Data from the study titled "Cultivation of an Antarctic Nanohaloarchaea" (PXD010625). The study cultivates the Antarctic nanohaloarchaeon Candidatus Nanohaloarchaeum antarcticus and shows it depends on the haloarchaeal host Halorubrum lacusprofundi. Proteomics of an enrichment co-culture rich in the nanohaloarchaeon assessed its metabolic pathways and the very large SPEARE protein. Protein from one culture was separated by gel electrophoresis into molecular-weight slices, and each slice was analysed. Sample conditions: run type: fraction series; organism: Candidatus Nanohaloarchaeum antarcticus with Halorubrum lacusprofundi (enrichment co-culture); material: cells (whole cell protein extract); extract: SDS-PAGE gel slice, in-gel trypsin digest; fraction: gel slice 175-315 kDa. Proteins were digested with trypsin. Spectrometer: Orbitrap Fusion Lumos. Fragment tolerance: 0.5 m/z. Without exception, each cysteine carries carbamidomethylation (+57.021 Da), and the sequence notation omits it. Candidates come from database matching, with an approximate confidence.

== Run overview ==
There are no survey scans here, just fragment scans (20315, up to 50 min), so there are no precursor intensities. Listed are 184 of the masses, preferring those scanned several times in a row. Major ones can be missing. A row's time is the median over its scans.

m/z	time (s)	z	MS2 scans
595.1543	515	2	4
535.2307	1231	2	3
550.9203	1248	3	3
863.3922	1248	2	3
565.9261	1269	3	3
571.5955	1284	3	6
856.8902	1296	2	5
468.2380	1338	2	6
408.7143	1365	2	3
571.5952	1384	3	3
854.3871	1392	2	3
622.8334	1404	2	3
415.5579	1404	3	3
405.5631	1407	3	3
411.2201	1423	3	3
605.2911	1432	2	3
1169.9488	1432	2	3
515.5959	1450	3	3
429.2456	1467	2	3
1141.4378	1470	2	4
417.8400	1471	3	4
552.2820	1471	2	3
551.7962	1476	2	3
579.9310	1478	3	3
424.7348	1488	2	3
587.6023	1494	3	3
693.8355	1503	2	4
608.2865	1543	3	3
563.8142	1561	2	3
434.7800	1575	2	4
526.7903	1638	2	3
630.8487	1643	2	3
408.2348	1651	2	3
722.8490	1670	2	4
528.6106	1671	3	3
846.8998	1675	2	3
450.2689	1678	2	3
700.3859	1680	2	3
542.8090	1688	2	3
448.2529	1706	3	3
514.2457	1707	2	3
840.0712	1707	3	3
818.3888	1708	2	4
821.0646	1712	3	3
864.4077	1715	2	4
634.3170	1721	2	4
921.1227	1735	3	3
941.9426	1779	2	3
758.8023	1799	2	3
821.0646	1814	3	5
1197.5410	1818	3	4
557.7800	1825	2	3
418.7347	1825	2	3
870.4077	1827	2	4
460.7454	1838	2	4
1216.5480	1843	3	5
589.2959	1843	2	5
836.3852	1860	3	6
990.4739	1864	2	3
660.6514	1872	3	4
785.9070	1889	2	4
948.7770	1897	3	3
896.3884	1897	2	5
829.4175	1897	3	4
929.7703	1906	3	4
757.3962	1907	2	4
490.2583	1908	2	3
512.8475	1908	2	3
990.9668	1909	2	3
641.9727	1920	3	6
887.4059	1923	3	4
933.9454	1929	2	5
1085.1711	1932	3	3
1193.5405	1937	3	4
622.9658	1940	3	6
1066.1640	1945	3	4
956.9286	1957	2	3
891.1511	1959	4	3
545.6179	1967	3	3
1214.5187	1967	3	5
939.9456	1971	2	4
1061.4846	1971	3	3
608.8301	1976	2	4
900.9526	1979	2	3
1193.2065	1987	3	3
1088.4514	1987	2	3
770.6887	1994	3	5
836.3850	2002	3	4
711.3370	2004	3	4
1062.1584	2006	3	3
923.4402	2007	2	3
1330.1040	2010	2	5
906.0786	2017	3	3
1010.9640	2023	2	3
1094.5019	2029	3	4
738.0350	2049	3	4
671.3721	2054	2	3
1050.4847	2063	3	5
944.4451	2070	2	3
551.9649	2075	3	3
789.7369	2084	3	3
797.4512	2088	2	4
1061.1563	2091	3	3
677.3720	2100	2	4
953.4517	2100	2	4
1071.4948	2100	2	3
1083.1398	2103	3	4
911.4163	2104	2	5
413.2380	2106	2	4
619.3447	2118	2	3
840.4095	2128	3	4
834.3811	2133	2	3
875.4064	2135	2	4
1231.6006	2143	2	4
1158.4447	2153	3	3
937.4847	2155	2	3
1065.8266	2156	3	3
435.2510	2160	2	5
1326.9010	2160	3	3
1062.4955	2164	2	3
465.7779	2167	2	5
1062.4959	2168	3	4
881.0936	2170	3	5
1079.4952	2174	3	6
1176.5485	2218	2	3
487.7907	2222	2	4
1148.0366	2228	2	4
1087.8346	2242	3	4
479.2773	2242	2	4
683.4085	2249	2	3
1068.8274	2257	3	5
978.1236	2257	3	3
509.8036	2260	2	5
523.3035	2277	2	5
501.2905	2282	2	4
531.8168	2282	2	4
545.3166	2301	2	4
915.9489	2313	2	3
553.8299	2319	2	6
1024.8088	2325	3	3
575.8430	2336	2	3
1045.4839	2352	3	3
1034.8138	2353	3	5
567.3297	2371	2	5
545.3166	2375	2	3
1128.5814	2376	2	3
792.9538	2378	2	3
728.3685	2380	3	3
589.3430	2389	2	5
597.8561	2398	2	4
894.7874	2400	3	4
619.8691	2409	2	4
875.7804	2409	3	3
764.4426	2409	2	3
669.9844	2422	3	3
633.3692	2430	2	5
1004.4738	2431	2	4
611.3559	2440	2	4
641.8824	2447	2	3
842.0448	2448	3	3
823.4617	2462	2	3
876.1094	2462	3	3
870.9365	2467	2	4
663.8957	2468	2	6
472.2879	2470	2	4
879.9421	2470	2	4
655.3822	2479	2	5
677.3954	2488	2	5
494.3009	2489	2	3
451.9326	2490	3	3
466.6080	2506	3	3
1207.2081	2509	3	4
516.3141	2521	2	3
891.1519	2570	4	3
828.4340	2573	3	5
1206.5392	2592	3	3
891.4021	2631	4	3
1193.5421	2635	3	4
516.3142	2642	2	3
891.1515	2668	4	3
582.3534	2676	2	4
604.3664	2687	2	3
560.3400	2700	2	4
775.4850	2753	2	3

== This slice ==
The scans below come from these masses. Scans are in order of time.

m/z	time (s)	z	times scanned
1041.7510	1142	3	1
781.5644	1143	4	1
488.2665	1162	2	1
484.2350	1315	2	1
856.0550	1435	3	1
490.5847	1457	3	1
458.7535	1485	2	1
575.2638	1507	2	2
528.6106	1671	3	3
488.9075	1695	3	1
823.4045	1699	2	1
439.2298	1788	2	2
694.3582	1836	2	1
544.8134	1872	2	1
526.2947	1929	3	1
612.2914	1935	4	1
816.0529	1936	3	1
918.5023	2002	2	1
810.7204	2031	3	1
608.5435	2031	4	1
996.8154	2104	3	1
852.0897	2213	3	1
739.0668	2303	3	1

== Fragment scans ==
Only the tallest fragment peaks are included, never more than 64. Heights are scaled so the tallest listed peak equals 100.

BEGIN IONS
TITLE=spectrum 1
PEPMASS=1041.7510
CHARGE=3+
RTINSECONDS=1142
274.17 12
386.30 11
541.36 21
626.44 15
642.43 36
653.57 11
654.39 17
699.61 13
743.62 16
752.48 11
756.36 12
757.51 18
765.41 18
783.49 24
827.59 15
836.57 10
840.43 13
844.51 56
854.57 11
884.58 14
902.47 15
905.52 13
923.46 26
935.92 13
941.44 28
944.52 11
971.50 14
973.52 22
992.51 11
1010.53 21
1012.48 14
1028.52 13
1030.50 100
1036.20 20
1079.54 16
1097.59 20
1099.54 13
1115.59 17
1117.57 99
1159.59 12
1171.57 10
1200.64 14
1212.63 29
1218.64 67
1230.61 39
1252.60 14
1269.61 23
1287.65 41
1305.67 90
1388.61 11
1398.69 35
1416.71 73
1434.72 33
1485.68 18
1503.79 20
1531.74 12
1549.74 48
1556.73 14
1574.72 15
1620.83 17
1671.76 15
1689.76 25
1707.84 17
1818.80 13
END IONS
Candidates:
#1 ETATNHEGTSSDGESADESTSGESDTHEQK [99%]
Fragment assignments:
541.36,y4
642.43,y5
757.51,y6
844.51,y7
973.52,y8
1030.50,y9
1117.57,y10
1218.64,y11
1305.67,y12
653.57,y12(2+)
1434.72,y13
1549.74,y14
1620.83,y15
1707.84,y16
854.57,y16(2+)
699.61,y20(3+)
654.39,b6
783.49,b7
840.43,b8
941.44,b9
1028.52,b10
1115.59,b11
1230.61,b12
1287.65,b13
1416.71,b14
1503.79,b15
752.48,b15(2+)
1574.72,b16
1689.76,b17
1818.80,b18
1012.48,y9-H2O
1099.54,y10-H2O
1200.64,y11-H2O
1531.74,y14-H2O
765.41,b7-H2O
923.46,b9-H2O
1010.53,b10-H2O
1097.59,b11-H2O
1212.63,b12-H2O
1269.61,b13-H2O
1398.69,b14-H2O
1485.68,b15-H2O
743.62,b15-H2O(2+)
1556.73,b16-H2O
1671.76,b17-H2O
836.57,b17-H2O(2+)
274.17,a3
386.30,y3-H2O or b4-NH3
1036.20,precursor-H2O(3+)

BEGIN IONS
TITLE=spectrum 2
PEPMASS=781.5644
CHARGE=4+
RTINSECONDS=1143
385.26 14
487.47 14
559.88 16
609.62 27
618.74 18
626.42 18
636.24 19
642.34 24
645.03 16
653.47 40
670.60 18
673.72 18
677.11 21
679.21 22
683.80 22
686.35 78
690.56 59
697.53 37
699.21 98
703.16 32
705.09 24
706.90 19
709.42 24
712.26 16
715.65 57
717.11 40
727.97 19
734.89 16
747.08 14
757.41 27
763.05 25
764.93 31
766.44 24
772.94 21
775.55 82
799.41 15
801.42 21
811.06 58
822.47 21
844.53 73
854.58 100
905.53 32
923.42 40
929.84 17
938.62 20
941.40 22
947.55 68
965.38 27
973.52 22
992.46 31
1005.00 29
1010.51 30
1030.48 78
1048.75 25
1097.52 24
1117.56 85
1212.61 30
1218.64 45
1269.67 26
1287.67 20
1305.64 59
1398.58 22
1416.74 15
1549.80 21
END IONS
The same neutral mass as scan 1, at another charge and at about the same time. Recurring here: that scan's y8, y9, y10, y11, y12, y12(2+), y14 and y16(2+).
Candidates:
#1 ETATNHEGTSSDGESADESTSGESDTHEQK [99%]
Fragment assignments:
642.34,y5
757.41,y6
844.53,y7
973.52,y8
487.47,y8(2+)
1030.48,y9
1117.56,y10
1218.64,y11
1305.64,y12
653.47,y12(2+)
1549.80,y14
775.55,y14(2+)
811.06,y15(2+)
854.58,y16(2+)
947.55,y18(2+)
1005.00,y19(2+)
670.60,y19(3+)
1048.75,y20(2+)
965.38,y28(3+)
941.40,b9
1287.67,b13
938.62,y18-H2O(2+)
385.26,b4-H2O
822.47,b8-H2O
923.42,b9-H2O
1010.51,b10-H2O
1097.52,b11-H2O
1212.61,b12-H2O
1269.67,b13-H2O
1398.58,b14-H2O
766.44,b7-NH3 or y14-H2O(2+)

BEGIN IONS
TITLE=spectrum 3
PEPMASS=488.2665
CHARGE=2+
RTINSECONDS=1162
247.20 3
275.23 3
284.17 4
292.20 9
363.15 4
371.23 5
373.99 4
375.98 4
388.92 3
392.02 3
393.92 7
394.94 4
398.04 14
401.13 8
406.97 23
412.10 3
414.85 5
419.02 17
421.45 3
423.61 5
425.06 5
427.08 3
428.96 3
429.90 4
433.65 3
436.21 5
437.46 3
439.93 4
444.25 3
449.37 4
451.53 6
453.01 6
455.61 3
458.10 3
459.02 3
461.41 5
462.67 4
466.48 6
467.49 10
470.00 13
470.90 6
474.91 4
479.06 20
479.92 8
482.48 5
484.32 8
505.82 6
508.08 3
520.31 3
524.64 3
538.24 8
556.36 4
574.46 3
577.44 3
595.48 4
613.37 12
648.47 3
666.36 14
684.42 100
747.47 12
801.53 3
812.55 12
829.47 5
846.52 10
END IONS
Candidates:
#1 YKAELSHK [99%]
Fragment assignments:
284.17,y2
371.23,y3
484.32,y4
613.37,y5
684.42,y6
812.55,y7
406.97,y7(2+)
292.20,b2
363.15,b3
829.47,b7
666.36,y6-H2O
275.23,b2-NH3
479.06,precursor-H2O(2+)

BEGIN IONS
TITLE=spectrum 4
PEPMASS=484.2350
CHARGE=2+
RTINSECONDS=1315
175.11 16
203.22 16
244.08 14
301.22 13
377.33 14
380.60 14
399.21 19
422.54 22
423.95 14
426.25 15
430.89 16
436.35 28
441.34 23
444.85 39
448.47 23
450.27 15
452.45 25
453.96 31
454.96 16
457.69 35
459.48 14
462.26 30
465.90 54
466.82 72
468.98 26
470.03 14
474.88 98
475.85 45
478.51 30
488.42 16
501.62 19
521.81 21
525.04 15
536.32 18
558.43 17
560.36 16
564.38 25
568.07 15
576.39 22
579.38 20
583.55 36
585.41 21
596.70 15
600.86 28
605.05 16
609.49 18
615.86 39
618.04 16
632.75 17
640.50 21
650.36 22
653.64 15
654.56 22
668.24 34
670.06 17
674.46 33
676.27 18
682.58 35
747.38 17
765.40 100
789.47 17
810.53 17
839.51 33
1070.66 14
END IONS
Candidates: none found

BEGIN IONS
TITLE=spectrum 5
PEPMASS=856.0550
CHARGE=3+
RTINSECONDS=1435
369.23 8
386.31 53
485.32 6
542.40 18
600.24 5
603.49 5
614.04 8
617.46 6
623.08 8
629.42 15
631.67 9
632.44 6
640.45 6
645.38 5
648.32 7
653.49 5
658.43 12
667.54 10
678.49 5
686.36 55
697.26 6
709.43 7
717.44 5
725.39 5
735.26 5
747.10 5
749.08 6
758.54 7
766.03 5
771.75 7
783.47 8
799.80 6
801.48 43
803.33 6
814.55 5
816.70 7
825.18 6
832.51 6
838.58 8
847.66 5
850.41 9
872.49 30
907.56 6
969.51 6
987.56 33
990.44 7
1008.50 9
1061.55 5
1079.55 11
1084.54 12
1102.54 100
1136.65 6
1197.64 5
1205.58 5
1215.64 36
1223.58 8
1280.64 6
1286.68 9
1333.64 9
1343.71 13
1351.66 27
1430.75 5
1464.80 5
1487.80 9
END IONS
Candidates:
#1 TKDTTTSDGTAGSGAIDDADGSGVPNR [99%]
Fragment assignments:
386.31,y3
485.32,y4
542.40,y5
629.42,y6
686.36,y7
801.48,y8
872.49,y9
987.56,y10
1102.54,y11
1215.64,y12
1286.68,y13
1343.71,y14
1430.75,y15
1487.80,y16
648.32,b6
850.41,b8
1008.50,b10
1079.55,b11
1136.65,b12
1223.58,b13
1280.64,b14
1351.66,b15
1464.80,b16
369.23,y3-NH3
783.47,y8-H2O
1084.54,y11-H2O
1197.64,y12-H2O
717.44,b7-H2O
832.51,b8-H2O
990.44,b10-H2O
1205.58,b13-H2O
603.49,b13-H2O(2+)
1333.64,b15-H2O
667.54,b15-H2O(2+)

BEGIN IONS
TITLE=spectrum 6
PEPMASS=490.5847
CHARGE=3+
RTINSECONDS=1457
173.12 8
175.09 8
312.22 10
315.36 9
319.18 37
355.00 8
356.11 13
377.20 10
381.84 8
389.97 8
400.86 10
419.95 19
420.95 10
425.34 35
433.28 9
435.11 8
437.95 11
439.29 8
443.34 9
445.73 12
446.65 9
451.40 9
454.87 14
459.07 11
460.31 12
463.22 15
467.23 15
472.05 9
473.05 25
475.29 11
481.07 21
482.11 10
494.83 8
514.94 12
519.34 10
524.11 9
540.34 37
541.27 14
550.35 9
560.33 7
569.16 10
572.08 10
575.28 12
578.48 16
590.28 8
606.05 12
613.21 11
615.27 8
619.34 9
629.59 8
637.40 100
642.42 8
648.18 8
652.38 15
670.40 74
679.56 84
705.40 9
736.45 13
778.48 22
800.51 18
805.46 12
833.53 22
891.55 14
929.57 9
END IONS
Candidates:
#1 KVSPEEYPDLHR [99%]
Fragment assignments:
175.09,y1
312.22,y2
425.34,y3
540.34,y4
637.40,y5
319.18,y5(2+)
800.51,y6
400.86,y6(2+)
929.57,y7
578.48,y9(2+)
670.40,b6
833.53,b7
619.34,y5-H2O
652.38,b6-H2O

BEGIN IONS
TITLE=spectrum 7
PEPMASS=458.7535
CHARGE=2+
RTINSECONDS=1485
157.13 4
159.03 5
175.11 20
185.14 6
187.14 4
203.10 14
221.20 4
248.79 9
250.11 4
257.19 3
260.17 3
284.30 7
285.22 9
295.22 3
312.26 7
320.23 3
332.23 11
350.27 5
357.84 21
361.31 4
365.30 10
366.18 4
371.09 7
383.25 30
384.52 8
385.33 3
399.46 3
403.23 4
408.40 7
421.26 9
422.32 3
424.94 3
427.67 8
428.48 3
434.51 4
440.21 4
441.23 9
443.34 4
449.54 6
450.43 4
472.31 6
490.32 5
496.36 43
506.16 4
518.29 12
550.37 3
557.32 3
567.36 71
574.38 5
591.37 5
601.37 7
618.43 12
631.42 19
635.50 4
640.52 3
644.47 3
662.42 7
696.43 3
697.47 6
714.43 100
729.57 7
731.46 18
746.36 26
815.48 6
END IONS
Candidates:
#1 TTFAIAHR [99%]
Fragment assignments:
312.26,y2
383.25,y3
496.36,y4
248.79,y4(2+)
567.36,y5
714.43,y6
357.84,y6(2+)
815.48,y7
203.10,b2
350.27,b3
421.26,b4
157.13,y1-H2O
295.22,y2-NH3
365.30,y3-H2O
550.37,y5-NH3
696.43,y6-H2O
697.47,y6-NH3
185.14,b2-H2O
332.23,b3-H2O
403.23,b4-H2O
175.11,y1 or a2
422.32,b4 M+1

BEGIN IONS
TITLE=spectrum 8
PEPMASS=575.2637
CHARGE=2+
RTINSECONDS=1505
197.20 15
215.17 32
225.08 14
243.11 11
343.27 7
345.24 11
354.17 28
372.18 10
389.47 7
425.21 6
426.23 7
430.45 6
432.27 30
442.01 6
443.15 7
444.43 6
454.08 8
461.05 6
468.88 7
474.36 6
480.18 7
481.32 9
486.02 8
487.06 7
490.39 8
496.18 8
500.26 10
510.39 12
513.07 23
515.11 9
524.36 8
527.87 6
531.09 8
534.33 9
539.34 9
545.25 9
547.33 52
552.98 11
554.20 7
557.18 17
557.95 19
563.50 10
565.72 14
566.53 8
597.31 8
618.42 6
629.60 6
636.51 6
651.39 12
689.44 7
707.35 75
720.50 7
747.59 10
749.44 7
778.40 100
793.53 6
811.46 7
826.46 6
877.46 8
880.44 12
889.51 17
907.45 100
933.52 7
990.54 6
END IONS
Candidates:
#1 ELEACDSGLR [99%]
Fragment assignments:
345.24,y3
432.27,y4
547.33,y5
707.35,y6
778.40,y7
907.45,y8
243.11,b2
372.18,b3
443.15,b4
889.51,y8-H2O
225.08,b2-H2O
354.17,b3-H2O
425.21,b4-H2O
426.23,b4-NH3
215.17,a2

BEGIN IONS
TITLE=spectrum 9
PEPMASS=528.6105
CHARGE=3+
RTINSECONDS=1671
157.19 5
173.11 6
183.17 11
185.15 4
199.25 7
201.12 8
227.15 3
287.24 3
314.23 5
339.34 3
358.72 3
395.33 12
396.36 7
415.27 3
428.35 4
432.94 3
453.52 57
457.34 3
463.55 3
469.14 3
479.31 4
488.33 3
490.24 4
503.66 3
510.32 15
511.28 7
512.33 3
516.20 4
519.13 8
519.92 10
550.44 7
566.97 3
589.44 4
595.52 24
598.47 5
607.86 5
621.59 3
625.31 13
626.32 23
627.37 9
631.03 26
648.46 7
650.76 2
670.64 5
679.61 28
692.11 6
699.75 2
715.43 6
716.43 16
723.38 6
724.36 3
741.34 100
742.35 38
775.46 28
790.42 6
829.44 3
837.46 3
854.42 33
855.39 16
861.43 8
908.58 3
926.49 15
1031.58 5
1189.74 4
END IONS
Candidates: none found

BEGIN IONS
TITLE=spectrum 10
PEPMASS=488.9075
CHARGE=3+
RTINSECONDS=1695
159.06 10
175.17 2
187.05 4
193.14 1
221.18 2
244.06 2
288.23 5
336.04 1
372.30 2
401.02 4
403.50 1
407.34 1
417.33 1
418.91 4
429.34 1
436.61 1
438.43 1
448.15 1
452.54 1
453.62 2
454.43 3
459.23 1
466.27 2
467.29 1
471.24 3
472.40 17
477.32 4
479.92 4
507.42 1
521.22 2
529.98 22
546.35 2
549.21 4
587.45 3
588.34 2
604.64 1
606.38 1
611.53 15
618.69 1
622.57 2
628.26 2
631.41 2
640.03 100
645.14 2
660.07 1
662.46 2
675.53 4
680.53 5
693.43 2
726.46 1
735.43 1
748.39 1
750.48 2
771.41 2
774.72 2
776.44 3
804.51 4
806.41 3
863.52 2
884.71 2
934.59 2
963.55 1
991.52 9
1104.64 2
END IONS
Candidates:
#1 DAGYDAERVAELR [99%]
Fragment assignments:
175.17,y1
288.23,y2
587.45,y5
372.30,y6(2+)
472.40,y8(2+)
529.98,y9(2+)
611.53,y10(2+)
640.03,y11(2+)
675.53,y12(2+)
187.05,b2
244.06,b3
471.24,y4-NH3
159.06,a2

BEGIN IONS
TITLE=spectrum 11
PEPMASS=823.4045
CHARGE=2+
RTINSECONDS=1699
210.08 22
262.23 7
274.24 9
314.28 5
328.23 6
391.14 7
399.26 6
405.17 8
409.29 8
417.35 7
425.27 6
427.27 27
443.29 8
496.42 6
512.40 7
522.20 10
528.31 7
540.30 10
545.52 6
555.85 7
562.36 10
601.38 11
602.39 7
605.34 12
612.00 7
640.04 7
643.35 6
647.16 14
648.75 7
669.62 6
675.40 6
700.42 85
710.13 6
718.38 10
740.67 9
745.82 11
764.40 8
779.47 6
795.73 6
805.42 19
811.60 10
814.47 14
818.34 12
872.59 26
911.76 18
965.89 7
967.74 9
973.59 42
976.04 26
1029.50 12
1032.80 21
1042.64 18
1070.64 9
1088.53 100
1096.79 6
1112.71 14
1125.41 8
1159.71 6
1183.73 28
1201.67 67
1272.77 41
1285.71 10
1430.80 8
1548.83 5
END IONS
Candidates:
#1 GSAGTAIDTGDPVIESR [99%]
Fragment assignments:
262.23,y2
391.14,y3
700.42,y6
872.59,y8
973.59,y9
1088.53,y10
1201.67,y11
601.38,y11(2+)
1272.77,y12
1430.80,y14
1070.64,y10-H2O
1183.73,y11-H2O
427.27,b6-H2O
540.30,b7-H2O
417.35,a6
814.47,precursor-H2O(2+)

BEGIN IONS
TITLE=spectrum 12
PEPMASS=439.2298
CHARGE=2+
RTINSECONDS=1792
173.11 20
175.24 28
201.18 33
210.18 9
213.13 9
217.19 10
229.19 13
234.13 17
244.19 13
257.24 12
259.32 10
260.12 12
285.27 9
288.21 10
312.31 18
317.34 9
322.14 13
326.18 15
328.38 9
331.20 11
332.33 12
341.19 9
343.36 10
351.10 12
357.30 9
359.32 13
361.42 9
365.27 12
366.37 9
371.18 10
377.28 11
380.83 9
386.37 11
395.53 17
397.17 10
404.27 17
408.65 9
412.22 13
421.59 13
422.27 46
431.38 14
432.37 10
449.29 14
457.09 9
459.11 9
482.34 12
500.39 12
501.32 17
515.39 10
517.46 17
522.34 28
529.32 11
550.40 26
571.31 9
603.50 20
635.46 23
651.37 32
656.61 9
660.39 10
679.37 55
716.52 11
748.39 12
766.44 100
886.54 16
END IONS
Candidates: unidentified

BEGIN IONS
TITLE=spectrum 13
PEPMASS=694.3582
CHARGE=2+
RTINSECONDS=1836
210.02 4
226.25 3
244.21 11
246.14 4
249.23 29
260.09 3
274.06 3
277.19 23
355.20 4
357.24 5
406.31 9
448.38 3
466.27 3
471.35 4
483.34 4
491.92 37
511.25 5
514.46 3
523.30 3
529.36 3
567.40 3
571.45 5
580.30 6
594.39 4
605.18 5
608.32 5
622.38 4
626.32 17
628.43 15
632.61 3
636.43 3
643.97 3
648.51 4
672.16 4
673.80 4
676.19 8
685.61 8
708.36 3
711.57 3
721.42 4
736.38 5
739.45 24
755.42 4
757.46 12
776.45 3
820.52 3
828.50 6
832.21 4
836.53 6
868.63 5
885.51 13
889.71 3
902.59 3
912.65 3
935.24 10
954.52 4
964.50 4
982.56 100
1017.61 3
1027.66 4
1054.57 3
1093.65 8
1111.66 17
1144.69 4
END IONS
Candidates:
#1 YLEPGAEGVDIPK [99%]
Fragment assignments:
244.21,y2
357.24,y3
571.45,y5
628.43,y6
757.46,y7
828.50,y8
885.51,y9
982.56,y10
491.92,y10(2+)
1111.66,y11
277.19,b2
406.31,b3
1144.69,b11
226.25,y2-H2O
739.45,y7-H2O
964.50,y10-H2O
1093.65,y11-H2O
249.23,a2

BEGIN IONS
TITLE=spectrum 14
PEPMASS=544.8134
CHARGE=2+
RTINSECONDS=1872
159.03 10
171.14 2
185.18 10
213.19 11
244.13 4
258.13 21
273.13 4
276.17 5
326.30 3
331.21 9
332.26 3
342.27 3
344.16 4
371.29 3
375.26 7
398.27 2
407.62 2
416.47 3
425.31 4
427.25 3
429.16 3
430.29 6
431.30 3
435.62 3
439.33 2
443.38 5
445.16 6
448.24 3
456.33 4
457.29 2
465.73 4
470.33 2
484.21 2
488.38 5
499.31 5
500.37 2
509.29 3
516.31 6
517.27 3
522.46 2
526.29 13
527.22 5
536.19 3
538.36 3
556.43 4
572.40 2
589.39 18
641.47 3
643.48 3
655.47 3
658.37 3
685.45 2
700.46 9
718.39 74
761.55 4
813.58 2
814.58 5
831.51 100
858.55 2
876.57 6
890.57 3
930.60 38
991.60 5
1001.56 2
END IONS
Candidates:
#1 SAVIETLVEK [99%]
Fragment assignments:
276.17,y2
375.26,y3
488.38,y4
589.39,y5
718.39,y6
831.51,y7
930.60,y8
1001.56,y9
159.03,b2
258.13,b3
371.29,b4
470.33,y4-H2O
572.40,y5-NH3
700.46,y6-H2O
814.58,y7-NH3

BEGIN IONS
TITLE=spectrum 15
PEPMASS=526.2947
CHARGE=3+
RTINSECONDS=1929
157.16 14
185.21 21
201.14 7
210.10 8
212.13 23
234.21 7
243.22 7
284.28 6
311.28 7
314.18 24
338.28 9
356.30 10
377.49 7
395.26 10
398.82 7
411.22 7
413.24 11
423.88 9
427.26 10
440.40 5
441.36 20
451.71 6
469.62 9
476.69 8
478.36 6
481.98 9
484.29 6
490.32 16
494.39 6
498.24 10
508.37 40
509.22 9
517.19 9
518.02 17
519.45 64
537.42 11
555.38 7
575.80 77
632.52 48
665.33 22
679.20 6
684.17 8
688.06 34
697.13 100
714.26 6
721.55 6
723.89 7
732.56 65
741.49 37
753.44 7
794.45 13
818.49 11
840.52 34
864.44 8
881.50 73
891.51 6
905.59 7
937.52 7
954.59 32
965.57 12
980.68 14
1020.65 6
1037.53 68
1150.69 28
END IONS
Candidates:
#1 LAELLGVSEQSFRK [99%]
Fragment assignments:
537.42,y4
665.33,y5
794.45,y6
881.50,y7
441.36,y7(2+)
980.68,y8
1037.53,y9
519.45,y9(2+)
1150.69,y10
575.80,y10(2+)
632.52,y11(2+)
697.13,y12(2+)
732.56,y13(2+)
185.21,b2
314.18,b3
427.26,b4
864.44,y7-NH3
481.98,y8-H2O(2+)
688.06,y12-H2O(2+)
555.38,b11-H2O(2+)
157.16,a2

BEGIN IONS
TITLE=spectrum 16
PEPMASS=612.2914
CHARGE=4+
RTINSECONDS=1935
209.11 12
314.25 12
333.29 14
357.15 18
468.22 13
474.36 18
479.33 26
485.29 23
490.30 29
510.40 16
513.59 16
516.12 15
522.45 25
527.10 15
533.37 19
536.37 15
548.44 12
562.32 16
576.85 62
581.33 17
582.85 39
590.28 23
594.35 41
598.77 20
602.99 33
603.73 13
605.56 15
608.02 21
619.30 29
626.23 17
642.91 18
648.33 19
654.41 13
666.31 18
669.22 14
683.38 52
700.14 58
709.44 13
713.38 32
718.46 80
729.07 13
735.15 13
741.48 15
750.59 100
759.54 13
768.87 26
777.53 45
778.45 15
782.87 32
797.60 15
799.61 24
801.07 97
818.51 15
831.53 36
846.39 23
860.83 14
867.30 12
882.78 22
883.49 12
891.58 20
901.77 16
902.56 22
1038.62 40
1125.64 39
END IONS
Candidates:
#1 AHQAAFGYTTDSLDHLVEPM[+15.9949]AR [99%]
Fragment assignments:
490.30,y4
619.30,y5
718.46,y6
831.53,y7
700.14,y12(2+)
750.59,y13(2+)
801.07,y14(2+)
882.78,y15(2+)
209.11,b2
479.33,b5
683.38,b7
846.39,b8
474.36,b9(2+)
666.31,b7-NH3
799.61,b15-H2O(2+)
626.23,b6 or b12(2+)

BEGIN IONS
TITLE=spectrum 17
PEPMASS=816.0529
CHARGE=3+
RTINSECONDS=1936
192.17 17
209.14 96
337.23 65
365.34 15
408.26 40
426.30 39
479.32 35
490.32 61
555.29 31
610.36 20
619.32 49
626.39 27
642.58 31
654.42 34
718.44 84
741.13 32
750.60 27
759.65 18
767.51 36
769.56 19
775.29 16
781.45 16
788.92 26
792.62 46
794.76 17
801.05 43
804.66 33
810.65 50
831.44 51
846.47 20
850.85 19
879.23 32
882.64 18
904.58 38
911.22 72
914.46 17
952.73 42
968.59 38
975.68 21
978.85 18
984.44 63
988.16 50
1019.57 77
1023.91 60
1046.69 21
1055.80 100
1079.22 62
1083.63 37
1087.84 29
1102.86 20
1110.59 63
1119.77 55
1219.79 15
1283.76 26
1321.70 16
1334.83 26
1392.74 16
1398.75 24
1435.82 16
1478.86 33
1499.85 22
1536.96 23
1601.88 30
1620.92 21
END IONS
Same neutral mass as scan 16, at another charge and at about the same time. The peaks in common include scan 16's b8, y4, y5, y6, y7, y13(2+), y14(2+) and y15(2+).
Candidates:
#1 AHQAAFGYTTDSLDHLVEPM[+15.9949]AR [99%]
Fragment assignments:
490.32,y4
619.32,y5
718.44,y6
831.44,y7
968.59,y8
1083.63,y9
1283.76,y11
642.58,y11(2+)
1398.75,y12
1499.85,y13
750.60,y13(2+)
801.05,y14(2+)
882.64,y15(2+)
911.22,y16(2+)
984.44,y17(2+)
1055.80,y19(2+)
1119.77,y20(2+)
209.14,b2
337.23,b3
408.26,b4
479.32,b5
626.39,b6
846.47,b8
1478.86,b14
914.46,b17(2+)
610.36,b17(3+)
978.85,b18(2+)
975.68,y17-H2O(2+)
1046.69,y19-H2O(2+)
192.17,b2-NH3

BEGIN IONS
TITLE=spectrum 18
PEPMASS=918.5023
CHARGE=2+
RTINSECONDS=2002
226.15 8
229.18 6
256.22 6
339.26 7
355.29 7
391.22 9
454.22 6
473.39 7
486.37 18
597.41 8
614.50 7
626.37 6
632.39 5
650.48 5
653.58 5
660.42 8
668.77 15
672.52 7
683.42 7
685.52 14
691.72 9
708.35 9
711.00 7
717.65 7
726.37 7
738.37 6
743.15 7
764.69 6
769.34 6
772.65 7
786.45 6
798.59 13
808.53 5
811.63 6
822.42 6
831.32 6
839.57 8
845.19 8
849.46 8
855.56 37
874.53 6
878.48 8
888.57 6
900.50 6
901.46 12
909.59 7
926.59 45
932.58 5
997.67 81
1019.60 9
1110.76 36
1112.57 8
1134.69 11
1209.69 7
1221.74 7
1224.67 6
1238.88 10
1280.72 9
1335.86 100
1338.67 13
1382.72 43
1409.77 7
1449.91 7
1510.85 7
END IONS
Candidates:
#1 LDASNPQIAAGLAQPLTR [99%]
Fragment assignments:
486.37,y4
614.50,y5
685.52,y6
798.59,y7
855.56,y8
926.59,y9
997.67,y10
1110.76,y11
1238.88,y12
1335.86,y13
668.77,y13(2+)
1449.91,y14
229.18,b2
726.37,b7
839.57,b8
597.41,y5-NH3
1221.74,y12-NH3
708.35,b7-H2O
822.42,b8-NH3
1134.69,b12-NH3
473.39,a5
811.63,a8

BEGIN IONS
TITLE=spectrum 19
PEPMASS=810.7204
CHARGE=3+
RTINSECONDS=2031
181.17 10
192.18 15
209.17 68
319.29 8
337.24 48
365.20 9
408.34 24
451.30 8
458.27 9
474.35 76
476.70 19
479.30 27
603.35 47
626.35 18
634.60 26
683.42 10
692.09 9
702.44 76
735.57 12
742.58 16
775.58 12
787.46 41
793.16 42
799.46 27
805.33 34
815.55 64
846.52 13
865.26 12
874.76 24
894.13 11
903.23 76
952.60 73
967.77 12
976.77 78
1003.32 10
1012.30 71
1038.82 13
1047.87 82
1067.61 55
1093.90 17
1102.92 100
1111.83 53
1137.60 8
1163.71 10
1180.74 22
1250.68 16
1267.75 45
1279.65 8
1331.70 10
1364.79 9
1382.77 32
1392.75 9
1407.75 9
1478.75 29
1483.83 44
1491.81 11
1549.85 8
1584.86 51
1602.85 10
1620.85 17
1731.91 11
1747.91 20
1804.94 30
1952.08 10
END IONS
Relative to scan 16, the neutral mass is about 16.00 Da lighter. Shared peaks include scan 16's b2, b5, b7 and b8. Shifted by that mass, divided by the ion's charge: that scan's y4 to 474.35, y5 to 603.35, y6 to 702.44, y7 to 815.55, y12(2+) to 692.09.
Candidates:
#1 AHQAAFGYTTDSLDHLVEPMAR [99%]
Fragment assignments:
474.35,y4
603.35,y5
702.44,y6
815.55,y7
952.60,y8
1067.61,y9
1180.74,y10
1267.75,y11
634.60,y11(2+)
1382.77,y12
692.09,y12(2+)
1483.83,y13
742.58,y13(2+)
1584.86,y14
793.16,y14(2+)
1747.91,y15
874.76,y15(2+)
1804.94,y16
903.23,y16(2+)
1952.08,y17
976.77,y17(2+)
1012.30,y18(2+)
1047.87,y19(2+)
1111.83,y20(2+)
787.46,y21(3+)
209.17,b2
337.24,b3
479.30,b5
626.35,b6
683.42,b7
846.52,b8
1478.75,b14
865.26,b16(2+)
1364.79,y12-H2O
894.13,y16-H2O(2+)
967.77,y17-H2O(2+)
1038.82,y19-H2O(2+)
192.18,b2-NH3
319.29,b3-H2O
799.46,b15-H2O(2+)
181.17,a2
451.30,a5
408.34,b4 or y7(2+)
1163.71,y10-NH3 or b11
1250.68,b12 or y11-NH3

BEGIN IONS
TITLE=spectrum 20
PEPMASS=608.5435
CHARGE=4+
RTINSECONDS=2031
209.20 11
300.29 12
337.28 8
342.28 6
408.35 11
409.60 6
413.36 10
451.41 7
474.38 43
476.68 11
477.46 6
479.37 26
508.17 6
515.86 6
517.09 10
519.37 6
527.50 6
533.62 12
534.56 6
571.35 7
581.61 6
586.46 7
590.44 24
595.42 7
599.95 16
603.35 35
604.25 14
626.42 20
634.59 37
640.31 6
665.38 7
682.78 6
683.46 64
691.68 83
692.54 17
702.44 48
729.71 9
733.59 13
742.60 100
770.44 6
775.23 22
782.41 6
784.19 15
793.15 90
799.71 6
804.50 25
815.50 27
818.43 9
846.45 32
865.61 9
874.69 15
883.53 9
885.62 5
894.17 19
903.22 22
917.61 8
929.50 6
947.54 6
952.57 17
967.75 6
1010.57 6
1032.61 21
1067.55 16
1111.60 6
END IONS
Candidates:
#1 AHQAAFGYTTDSLDHLVEPMAR at M+1 [99%]
Fragment assignments:
474.38,y4
603.35,y5
702.44,y6
815.50,y7
952.57,y8
1067.55,y9
634.59,y11(2+)
691.68,y12(2+)
742.60,y13(2+)
793.15,y14(2+)
874.69,y15(2+)
903.22,y16(2+)
1111.60,y20(2+)
209.20,b2
337.28,b3
479.37,b5
626.42,b6
683.46,b7
342.28,b7(2+)
846.45,b8
947.54,b9
733.59,y13-H2O(2+)
894.17,y16-H2O(2+)
665.38,b7-H2O
929.50,b9-H2O
818.43,a8
408.35,b4 or y7(2+)
604.25,y5 M+1

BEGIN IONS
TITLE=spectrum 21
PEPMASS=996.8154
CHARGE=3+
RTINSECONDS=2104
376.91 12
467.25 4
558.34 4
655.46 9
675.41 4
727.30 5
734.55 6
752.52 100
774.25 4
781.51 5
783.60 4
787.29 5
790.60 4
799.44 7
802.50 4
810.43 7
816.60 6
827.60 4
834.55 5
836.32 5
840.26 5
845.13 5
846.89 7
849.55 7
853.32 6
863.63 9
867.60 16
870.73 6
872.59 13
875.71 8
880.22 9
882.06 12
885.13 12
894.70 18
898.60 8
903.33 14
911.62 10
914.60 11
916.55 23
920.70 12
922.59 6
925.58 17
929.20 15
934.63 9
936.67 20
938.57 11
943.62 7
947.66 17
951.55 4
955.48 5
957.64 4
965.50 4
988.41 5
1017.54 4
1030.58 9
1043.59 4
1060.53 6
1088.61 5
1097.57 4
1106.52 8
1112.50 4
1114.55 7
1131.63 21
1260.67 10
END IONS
Candidates:
#1 INAENAANDFAPATGGTLETYDPPGGIGVR [90%]
Fragment assignments:
558.34,y6
655.46,y7
752.52,y8
376.91,y8(2+)
867.60,y9
1030.58,y10
1131.63,y11
1260.67,y12
1060.53,b10
734.55,y8-H2O
849.55,y9-H2O
1043.59,b10-NH3
799.44,b17-H2O(2+)
920.70,b19-H2O(2+) or y19-H2O(2+)

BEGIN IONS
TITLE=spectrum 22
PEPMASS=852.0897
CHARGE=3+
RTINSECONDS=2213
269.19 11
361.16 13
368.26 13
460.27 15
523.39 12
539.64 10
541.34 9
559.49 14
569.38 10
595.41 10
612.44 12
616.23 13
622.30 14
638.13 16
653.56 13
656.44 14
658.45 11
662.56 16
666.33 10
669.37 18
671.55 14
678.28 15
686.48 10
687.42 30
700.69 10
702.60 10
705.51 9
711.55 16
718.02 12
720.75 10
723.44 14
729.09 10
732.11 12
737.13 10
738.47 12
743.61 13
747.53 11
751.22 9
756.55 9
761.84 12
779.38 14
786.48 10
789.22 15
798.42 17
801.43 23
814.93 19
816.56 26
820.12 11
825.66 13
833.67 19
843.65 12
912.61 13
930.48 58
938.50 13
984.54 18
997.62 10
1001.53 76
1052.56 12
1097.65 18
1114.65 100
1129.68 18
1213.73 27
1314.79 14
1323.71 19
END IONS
Candidates:
#1 NATVNWDPVDQTVLANEQVVEGR [99%]
Fragment assignments:
361.16,y3
460.27,y4
559.49,y5
687.42,y6
816.56,y7
930.48,y8
1001.53,y9
1114.65,y10
1213.73,y11
1314.79,y12
779.38,y14(2+)
686.48,b6
801.43,b7
997.62,b9
671.55,b12(2+)
541.34,y5-H2O
984.54,y9-NH3
269.19,b3-H2O
368.26,b4-H2O
1323.71,b12-H2O
662.56,b12-H2O(2+)
669.37,b6-NH3 or y6-H2O
1097.65,b20(2+) or y10-NH3

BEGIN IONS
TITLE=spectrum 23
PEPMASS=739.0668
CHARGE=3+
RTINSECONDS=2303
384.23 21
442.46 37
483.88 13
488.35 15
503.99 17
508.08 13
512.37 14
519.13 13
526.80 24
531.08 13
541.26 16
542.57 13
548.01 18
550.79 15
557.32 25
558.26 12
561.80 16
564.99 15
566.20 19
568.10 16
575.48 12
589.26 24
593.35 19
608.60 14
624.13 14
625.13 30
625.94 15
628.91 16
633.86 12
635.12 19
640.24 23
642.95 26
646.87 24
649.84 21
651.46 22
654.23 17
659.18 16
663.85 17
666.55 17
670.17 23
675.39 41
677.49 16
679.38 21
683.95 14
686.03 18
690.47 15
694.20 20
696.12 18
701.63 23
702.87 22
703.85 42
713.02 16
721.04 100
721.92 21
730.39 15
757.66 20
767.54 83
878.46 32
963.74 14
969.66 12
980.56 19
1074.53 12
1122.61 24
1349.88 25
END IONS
Candidates:
#1 ALAQEHDLPFLGGVPLDPAVR [99%]
Fragment assignments:
442.46,y4
557.32,y5
767.54,y7
654.23,y18(3+)
384.23,b4
878.46,b8
488.35,b9(2+)
1122.61,b10
561.80,b10(2+)
646.87,b12(2+)
1349.88,b13
675.39,b13(2+)
666.55,b13-H2O(2+)
980.56,y10 or y18(2+)
558.26,y5 M+1

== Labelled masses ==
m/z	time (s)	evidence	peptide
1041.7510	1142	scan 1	ETATNHEGTSSDGESADESTSGESDTHEQK
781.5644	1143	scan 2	ETATNHEGTSSDGESADESTSGESDTHEQK
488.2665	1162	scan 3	YKAELSHK
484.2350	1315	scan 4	unknown
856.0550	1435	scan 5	TKDTTTSDGTAGSGAIDDADGSGVPNR
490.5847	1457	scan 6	KVSPEEYPDLHR
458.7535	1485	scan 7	TTFAIAHR
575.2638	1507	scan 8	ELEACDSGLR
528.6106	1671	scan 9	unknown
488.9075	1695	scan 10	DAGYDAERVAELR
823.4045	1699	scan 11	GSAGTAIDTGDPVIESR
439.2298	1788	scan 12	unknown
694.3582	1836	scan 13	YLEPGAEGVDIPK
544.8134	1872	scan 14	SAVIETLVEK
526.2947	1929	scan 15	LAELLGVSEQSFRK
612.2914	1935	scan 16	AHQAAFGYTTDSLDHLVEPM[+15.9949]AR
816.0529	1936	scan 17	AHQAAFGYTTDSLDHLVEPM[+15.9949]AR
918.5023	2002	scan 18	LDASNPQIAAGLAQPLTR
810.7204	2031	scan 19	AHQAAFGYTTDSLDHLVEPMAR
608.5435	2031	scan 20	AHQAAFGYTTDSLDHLVEPMAR at M+1
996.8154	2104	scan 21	INAENAANDFAPATGGTLETYDPPGGIGVR
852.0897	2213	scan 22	NATVNWDPVDQTVLANEQVVEGR
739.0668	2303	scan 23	ALAQEHDLPFLGGVPLDPAVR